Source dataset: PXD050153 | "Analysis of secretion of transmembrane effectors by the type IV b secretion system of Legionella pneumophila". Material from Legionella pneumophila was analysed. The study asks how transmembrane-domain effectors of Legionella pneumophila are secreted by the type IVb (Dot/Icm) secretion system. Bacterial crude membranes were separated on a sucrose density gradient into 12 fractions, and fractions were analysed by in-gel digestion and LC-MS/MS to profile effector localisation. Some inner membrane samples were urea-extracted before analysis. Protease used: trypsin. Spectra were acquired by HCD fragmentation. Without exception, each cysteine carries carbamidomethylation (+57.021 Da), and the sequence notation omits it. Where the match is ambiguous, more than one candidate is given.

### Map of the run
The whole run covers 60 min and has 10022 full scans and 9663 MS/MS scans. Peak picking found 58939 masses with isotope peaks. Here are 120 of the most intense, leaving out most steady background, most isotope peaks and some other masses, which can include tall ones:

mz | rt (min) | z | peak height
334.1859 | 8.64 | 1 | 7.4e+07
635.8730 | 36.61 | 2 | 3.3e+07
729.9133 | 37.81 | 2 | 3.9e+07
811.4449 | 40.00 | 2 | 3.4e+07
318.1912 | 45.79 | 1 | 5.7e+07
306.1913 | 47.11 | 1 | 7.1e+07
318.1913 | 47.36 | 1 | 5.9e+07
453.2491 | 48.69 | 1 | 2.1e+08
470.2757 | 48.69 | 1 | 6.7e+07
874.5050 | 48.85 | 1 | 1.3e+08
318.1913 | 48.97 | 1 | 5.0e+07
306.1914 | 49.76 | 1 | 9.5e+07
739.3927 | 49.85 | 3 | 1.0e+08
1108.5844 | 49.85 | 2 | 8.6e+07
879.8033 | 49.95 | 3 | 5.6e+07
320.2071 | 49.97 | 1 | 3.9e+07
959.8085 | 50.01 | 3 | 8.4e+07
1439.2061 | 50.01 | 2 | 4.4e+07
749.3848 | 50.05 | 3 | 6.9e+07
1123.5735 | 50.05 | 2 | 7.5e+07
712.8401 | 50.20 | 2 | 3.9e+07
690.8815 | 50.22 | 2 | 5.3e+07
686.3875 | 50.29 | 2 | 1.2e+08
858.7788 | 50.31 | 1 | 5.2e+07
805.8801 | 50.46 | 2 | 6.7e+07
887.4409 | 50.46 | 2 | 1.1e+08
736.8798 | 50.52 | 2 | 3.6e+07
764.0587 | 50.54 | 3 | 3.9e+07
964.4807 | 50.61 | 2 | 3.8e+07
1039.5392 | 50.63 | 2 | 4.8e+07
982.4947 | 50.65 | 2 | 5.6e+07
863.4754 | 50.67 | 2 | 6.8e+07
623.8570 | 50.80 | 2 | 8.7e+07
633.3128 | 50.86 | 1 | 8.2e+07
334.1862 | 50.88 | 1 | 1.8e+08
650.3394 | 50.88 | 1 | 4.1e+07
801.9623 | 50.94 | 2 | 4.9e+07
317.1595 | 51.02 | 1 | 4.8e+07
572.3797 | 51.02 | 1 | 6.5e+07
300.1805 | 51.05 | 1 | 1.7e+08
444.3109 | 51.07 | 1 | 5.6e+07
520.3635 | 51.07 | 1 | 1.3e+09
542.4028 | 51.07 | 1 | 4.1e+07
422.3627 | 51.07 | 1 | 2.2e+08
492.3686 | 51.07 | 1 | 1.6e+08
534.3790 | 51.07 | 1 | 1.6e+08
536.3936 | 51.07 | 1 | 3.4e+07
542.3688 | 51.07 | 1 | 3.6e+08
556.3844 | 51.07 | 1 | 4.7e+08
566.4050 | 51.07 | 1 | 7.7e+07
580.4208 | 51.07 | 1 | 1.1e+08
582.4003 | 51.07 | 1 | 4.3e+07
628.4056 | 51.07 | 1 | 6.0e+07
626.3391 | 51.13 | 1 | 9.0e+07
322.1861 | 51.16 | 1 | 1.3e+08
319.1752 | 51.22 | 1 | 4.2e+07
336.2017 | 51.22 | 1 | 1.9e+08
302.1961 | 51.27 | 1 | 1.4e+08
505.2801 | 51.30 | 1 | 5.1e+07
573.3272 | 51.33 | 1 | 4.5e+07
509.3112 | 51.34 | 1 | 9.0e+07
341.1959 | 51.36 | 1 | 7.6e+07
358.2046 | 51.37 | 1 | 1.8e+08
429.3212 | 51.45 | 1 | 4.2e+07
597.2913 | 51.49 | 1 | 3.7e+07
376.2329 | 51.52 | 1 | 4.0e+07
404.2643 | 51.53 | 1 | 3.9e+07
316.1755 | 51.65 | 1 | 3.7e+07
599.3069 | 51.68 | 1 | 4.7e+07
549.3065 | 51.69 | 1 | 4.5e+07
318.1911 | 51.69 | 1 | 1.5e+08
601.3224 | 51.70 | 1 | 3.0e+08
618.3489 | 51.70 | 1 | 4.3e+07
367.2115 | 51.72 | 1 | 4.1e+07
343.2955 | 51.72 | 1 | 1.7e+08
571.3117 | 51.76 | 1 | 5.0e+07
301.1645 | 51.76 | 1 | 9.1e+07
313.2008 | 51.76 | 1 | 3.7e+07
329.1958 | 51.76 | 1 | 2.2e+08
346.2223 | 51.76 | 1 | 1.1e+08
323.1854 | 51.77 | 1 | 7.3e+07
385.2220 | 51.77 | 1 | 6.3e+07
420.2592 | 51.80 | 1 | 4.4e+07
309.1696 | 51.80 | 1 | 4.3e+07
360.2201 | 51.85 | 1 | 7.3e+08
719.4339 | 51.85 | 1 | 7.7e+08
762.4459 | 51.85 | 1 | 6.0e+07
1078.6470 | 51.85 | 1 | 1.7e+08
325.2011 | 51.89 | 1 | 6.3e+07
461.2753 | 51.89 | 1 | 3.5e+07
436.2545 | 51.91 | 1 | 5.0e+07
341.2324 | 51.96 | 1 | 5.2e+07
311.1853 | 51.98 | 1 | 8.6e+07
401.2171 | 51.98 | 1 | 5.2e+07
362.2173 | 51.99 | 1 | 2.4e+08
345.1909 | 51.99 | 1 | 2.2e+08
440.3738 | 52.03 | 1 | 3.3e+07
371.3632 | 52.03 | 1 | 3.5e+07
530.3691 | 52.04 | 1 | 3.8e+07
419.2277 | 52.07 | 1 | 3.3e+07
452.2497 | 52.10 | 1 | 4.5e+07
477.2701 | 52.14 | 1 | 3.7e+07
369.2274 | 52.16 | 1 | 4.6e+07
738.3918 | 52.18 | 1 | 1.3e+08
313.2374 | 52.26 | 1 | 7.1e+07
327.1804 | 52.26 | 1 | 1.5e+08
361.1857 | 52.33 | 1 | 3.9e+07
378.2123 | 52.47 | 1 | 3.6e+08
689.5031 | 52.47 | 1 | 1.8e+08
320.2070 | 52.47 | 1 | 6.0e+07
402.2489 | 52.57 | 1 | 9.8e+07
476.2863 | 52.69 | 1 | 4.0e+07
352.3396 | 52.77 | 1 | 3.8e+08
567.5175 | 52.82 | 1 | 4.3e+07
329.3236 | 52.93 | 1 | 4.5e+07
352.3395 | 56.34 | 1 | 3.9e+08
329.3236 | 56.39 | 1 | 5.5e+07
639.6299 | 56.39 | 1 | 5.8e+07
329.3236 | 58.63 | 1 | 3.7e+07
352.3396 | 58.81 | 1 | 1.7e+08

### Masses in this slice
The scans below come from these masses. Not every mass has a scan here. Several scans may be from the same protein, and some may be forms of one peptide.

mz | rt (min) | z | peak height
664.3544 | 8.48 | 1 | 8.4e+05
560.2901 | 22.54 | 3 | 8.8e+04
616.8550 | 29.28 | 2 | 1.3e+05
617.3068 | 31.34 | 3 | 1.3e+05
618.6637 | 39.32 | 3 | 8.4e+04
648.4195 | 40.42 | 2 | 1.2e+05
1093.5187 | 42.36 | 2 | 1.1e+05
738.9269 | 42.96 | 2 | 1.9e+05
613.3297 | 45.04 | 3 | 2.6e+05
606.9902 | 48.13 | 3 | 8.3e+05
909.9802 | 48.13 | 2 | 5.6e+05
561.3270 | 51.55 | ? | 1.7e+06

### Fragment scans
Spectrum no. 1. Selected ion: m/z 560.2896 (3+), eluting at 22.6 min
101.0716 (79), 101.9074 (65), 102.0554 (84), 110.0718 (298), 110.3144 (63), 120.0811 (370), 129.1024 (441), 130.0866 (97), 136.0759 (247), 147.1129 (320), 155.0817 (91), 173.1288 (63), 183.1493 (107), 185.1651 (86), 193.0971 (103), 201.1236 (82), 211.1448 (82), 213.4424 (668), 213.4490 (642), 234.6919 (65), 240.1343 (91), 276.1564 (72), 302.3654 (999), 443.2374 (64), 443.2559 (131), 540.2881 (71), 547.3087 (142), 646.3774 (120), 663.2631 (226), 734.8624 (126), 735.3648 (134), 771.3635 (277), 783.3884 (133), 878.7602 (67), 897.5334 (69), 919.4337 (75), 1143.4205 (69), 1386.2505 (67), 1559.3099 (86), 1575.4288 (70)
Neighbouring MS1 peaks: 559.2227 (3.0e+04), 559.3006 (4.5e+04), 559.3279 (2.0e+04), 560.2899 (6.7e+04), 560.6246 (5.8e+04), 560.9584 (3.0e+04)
Call: LPGYTEDEKVSIAEK
Reliability: highly likely, 90%
From: Lon protease (lon, A0A128JGR0)
Labelled peaks: 129.1024 [y1-H2O]; 147.1129 [y1]; 136.0759 [Y immonium]; 663.2631 [PGYTED internal]; 547.3087 [y5]; 735.3648 [y13^2 iso1]; 783.3884 [y14^2]; 734.8624 [y13^2]; 646.3774 [y6]; 183.1493 [a2]; 130.0866 [y1-NH3]; 102.0554 [E immonium]; 211.1448 [b2]; 276.1564 [y2]

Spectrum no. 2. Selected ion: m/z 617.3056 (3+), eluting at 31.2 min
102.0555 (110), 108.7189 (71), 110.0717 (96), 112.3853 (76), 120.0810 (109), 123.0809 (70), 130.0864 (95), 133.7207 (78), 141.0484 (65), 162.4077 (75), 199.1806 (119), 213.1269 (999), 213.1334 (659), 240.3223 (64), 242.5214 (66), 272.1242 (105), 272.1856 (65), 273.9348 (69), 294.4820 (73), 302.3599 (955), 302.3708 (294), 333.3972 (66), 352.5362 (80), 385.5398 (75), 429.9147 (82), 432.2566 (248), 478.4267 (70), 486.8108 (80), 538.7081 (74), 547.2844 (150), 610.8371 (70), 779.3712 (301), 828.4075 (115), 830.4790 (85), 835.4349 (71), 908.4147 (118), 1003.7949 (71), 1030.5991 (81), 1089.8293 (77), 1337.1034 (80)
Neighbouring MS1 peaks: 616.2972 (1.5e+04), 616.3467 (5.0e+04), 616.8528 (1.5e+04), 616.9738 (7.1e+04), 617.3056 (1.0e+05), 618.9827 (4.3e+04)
Call: VDDKQELLETMDVGTR via the M+1 peak
Reliability: highly likely, 90%
From: Lon protease (lon, A0A128JGR0)
Labelled peaks: 779.3712 [y7]; 432.2566 [y4]; 547.2844 [y5]; 908.4147 [y8]; 828.4075 [b7]; 102.0555 [E immonium]

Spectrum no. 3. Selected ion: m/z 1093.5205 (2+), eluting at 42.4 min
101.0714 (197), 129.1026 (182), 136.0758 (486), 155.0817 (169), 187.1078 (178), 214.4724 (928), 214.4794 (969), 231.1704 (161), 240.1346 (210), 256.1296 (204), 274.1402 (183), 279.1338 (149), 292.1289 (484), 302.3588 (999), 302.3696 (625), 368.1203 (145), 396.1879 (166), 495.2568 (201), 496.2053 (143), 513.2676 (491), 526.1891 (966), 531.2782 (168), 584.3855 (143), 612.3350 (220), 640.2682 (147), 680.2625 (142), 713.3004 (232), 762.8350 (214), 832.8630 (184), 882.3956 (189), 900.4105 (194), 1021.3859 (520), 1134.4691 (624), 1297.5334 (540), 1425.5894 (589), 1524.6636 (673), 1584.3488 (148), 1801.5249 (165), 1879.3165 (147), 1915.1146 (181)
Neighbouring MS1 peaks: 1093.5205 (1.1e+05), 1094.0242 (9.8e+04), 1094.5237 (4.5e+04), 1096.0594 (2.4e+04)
Call: SAHDDPGPEDIYQVGTVSSVL
Reliability: highly likely, 90%
From: Lon protease (lon, A0A128JGR0)
Labelled peaks: 526.1891 [b5]; 1524.6636 [b14]; 1134.4691 [b11]; 1425.5894 [b13]; 1297.5334 [b12]; 1021.3859 [b10]; 136.0758 [Y immonium]; 292.1289 [YQ internal]; 713.3004 [b13^2]; 762.8350 [b14^2]; 256.1296 [VSS-H2O internal]; 101.0714 [Q immonium]; 882.3956 [b17-H2O^2]; 832.8630 [b16-H2O^2]; 274.1402 [VSS internal]; 187.1078 [VS internal]; 155.0817 [PG internal]; 231.1704 [y2]; 640.2682 [b12-H2O^2]; 368.1203 [HDD internal]; 496.2053 [PGPED internal]; 680.2625 [b7]

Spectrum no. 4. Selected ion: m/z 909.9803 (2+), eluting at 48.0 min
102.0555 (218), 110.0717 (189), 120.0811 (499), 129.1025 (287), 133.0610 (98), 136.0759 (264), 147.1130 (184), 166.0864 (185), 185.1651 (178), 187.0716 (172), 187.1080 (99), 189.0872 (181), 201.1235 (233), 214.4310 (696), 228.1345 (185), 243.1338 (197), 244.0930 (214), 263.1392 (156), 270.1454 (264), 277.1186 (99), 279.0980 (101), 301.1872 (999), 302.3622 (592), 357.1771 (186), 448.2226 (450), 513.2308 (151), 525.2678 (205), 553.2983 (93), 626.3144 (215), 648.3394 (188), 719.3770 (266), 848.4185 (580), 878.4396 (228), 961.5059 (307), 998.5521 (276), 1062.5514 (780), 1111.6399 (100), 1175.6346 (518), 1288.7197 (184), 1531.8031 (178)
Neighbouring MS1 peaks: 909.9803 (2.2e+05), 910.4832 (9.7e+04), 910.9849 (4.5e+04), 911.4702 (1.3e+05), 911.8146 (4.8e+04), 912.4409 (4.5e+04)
Call: TSVGGELLTIEASIM(+15.99)PGK
Reliability: almost certain, 99%
From: Lon protease (lon, A0A128JGR0)
Labelled peaks: 301.1872 [y3]; 1062.5514 [y10]; 848.4185 [y8]; 1175.6346 [y11]; 448.2226 [y4]; 961.5059 [y9]; 129.1025 [y1-H2O]; 998.5521 [y10-CH4SO]; 719.3770 [y7]; 270.1454 [b3-H2O]; 201.1235 [SI internal]; 102.0555 [E immonium]; 626.3144 [b7-H2O]; 244.0930 [GGE internal]; 243.1338 [EL internal]; 648.3394 [y6]; 357.1771 [GGEL internal]; 1288.7197 [y12]; 147.1130 [y1]; 189.0872 [b2]; 1531.8031 [y15]; 187.0716 [GE internal]; 513.2308 [b6-H2O]; 1111.6399 [y11-CH4SO]; 187.1080 [y2-NH3]

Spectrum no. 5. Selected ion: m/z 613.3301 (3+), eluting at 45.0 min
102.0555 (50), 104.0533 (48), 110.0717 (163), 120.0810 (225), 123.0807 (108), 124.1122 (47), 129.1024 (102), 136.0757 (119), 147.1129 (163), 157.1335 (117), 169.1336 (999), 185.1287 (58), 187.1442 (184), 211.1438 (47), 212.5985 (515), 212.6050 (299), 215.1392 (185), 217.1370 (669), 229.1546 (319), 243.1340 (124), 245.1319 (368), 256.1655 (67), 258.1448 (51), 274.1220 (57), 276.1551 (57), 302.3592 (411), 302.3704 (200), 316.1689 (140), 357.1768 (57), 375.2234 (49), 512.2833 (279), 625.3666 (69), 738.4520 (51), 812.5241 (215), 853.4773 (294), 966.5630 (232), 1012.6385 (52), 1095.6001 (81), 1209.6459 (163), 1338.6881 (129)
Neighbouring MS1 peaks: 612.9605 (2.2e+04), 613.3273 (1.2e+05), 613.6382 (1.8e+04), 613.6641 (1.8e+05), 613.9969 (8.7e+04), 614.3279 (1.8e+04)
Call: LMAAIENEIDLLHVEK
Reliability: almost certain, 99%
From: Lon protease (lon, A0A128JGR0)
Labelled peaks: 217.1370 [a2]; 245.1319 [b2]; 853.4773 [y7]; 512.2833 [y4]; 966.5630 [y8]; 110.0717 [H immonium]; 147.1129 [y1]; 1209.6459 [y10]; 316.1689 [b3]; 1338.6881 [y11]; 129.1024 [y1-H2O]; 1095.6001 [y9]; 625.3666 [y5]; 256.1655 [AAI internal]; 357.1768 [IEN internal]; 274.1220 [MAA internal]; 276.1551 [y2]; 258.1448 [y2-H2O]; 738.4520 [y6]; 102.0555 [E immonium]; 375.2234 [y3]; 104.0533 [M immonium]

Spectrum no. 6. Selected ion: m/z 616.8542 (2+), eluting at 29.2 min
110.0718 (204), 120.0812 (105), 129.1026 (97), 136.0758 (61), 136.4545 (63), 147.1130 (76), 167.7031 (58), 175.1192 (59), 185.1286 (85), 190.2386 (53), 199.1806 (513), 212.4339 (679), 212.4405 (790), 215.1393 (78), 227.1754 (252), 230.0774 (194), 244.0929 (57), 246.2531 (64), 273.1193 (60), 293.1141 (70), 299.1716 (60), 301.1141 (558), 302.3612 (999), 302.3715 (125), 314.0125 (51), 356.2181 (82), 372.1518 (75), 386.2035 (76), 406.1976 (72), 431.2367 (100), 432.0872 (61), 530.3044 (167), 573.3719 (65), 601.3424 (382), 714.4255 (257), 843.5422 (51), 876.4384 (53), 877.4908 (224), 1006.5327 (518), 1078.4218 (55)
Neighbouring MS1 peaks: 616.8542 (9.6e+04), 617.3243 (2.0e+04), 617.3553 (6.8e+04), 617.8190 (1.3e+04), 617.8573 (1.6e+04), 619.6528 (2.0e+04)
Call: IIEYLAVQQR
Reliability: almost certain, 99%
From: Lon protease (lon, A0A128JGR0)
Labelled peaks: 1006.5327 [y8]; 199.1806 [a2]; 601.3424 [y5]; 714.4255 [y6]; 227.1754 [b2]; 877.4908 [y7]; 530.3044 [y4]; 431.2367 [y3]; 356.2181 [b3]; 406.1976 [IEY internal]; 136.0758 [Y immonium]; 299.1716 [AVQ internal]; 175.1192 [y1]

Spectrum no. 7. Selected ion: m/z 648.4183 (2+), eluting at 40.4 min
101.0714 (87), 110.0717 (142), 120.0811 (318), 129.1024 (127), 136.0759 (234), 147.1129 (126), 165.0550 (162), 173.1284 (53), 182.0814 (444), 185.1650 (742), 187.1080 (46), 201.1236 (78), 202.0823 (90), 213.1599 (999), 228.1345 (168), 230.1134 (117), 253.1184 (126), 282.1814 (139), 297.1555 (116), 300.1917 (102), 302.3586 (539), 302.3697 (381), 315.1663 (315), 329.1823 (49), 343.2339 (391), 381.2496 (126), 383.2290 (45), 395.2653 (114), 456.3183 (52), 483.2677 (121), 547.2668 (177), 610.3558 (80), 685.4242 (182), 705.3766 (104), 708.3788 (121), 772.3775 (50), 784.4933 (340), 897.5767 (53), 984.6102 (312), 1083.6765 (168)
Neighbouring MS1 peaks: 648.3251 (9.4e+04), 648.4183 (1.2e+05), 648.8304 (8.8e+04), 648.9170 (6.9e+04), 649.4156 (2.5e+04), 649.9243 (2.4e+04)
Call: VLVSIVTQIPVK
Reliability: almost certain, 99%
From: Lon protease (lon, A0A128JGR0)
Labelled peaks: 213.1599 [b2]; 185.1650 [a2]; 343.2339 [y3]; 784.4933 [y7]; 984.6102 [y9]; 685.4242 [y6]; 1083.6765 [y10]; 282.1814 [LVS-H2O internal]; 129.1024 [y1-H2O]; 381.2496 [b4-H2O]; 147.1129 [y1]; 230.1134 [TQ internal]; 300.1917 [LVS internal]; 101.0714 [Q immonium]; 201.1236 [SI internal]; 897.5767 [y8]; 173.1284 [SI-CO internal]; 456.3183 [y4]; 329.1823 [VTQ internal]; 187.1080 [VS internal]

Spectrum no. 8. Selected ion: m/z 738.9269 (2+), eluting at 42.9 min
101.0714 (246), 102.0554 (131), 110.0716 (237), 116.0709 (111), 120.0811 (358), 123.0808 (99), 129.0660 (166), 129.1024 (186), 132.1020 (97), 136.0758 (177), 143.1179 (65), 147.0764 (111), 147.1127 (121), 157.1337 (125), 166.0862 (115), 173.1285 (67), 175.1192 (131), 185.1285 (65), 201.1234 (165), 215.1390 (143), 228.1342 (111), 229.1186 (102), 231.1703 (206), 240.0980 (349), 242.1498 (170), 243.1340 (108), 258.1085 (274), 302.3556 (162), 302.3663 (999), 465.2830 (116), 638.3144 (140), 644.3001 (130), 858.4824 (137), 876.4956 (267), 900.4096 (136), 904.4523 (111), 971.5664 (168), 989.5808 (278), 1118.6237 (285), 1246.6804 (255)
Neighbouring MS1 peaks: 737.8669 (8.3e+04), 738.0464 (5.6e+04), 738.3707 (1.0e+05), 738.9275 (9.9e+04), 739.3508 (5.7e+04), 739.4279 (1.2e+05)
Call: LTIHPVNTIEQVL
Reliability: almost certain, 99%
From: Lon protease (lon, A0A128JGR0)
Labelled peaks: 1118.6237 [b10]; 989.5808 [b9]; 876.4956 [b8]; 1246.6804 [b11]; 101.0714 [Q immonium]; 110.0716 [H immonium]; 231.1703 [y2]; 971.5664 [b9-H2O]; 215.1390 [b2]; 858.4824 [b8-H2O]; 102.0554 [E immonium]; 465.2830 [b4]; 132.1020 [y1]

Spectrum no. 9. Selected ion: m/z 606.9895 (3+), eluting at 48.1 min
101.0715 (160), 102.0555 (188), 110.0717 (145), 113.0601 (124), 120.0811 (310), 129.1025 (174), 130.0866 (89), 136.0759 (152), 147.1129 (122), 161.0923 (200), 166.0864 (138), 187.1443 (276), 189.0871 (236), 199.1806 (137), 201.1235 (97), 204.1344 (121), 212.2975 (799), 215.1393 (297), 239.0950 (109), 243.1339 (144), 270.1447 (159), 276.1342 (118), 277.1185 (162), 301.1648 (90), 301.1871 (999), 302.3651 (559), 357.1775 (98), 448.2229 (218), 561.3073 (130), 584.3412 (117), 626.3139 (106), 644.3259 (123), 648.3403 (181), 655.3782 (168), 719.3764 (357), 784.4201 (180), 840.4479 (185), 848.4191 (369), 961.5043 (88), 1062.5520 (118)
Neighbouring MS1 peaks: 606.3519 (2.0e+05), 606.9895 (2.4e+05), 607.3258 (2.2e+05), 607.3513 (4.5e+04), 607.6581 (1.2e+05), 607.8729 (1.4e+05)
The same neutral mass as scan 4, at another charge and at about the same time. Recurring here: scan 4's y1, y3, y4, y6, y7, y8, y9 and y10.
Call: TSVGGELLTIEASIM(+15.99)PGK
Reliability: almost certain, 99%
From: Lon protease (lon, A0A128JGR0)
Labelled peaks: 301.1871 [y3]; 848.4191 [y8]; 719.3764 [y7]; 215.1393 [LT internal]; 187.1443 [LT-CO internal]; 189.0871 [b2]; 448.2229 [y4]; 161.0923 [a2]; 102.0555 [E immonium]; 840.4479 [b9-H2O]; 648.3403 [y6]; 784.4201 [y8-CH4SO]; 129.1025 [y1-H2O]; 655.3782 [y7-CH4SO]; 270.1447 [b3-H2O]; 243.1339 [EL internal]; 561.3073 [y5]; 644.3259 [b7]; 147.1129 [y1]; 204.1344 [y2]; 1062.5520 [y10]; 584.3412 [y6-CH4SO]; 626.3139 [b7-H2O]; 357.1775 [GGEL internal]; 201.1235 [SI internal]; 130.0866 [y1-NH3]; 961.5043 [y9]

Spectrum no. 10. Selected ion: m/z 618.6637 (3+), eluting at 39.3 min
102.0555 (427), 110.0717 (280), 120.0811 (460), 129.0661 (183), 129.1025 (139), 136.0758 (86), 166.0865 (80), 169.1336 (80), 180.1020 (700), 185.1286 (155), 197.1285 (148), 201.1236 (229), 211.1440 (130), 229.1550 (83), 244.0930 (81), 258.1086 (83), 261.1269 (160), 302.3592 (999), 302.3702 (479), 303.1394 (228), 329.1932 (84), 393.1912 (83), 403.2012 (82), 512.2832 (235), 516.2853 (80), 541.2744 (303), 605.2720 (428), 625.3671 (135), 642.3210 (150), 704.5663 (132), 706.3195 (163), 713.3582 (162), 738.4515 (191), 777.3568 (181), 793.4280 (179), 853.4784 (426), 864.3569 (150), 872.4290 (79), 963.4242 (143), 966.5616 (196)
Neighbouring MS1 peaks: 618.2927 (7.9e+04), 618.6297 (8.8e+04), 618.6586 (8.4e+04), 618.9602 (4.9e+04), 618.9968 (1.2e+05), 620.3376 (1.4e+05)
Against scan 5, the neutral mass is about 16.00 Da heavier. Shared peaks include scan 5's y4, y5, y6, y7 and y8. Moved by the same mass: scan 5's b2 to 261.1269.
Call: LM(+15.99)AAIENEIDLLHVEK
Reliability: almost certain, 99%
From: Lon protease (lon, A0A128JGR0)
Labelled peaks: 102.0555 [E immonium]; 853.4784 [y7]; 110.0717 [H immonium]; 512.2832 [y4]; 966.5616 [y8]; 738.4515 [y6]; 261.1269 [b2]; 197.1285 [b2-CH4SO]; 129.1025 [y1-H2O]; 625.3671 [y5]; 403.2012 [b4]; 516.2853 [b5]

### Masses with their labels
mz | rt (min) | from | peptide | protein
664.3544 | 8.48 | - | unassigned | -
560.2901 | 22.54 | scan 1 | LPGYTEDEKVSIAEK | lon
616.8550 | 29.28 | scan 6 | IIEYLAVQQR | lon
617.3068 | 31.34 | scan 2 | VDDKQELLETMDVGTR via the M+1 peak | lon
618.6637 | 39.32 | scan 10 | LM(+15.99)AAIENEIDLLHVEK | lon
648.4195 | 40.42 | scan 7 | VLVSIVTQIPVK | lon
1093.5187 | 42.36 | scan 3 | SAHDDPGPEDIYQVGTVSSVL | lon
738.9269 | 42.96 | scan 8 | LTIHPVNTIEQVL | lon
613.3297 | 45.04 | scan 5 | LMAAIENEIDLLHVEK | lon
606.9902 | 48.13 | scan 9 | TSVGGELLTIEASIM(+15.99)PGK | lon
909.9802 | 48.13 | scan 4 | TSVGGELLTIEASIM(+15.99)PGK | lon
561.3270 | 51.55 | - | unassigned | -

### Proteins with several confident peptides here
- Scans 1, 2, 3, 4, 5, 6, 7, 8, 9 and 10: 8 peptides of Lon protease (lon, A0A128JGR0). These scans cover residues 65-85, 186-201, 205-220, 343-352, 499-513, 616-633, 699-710 and 767-779 of its 816 residues.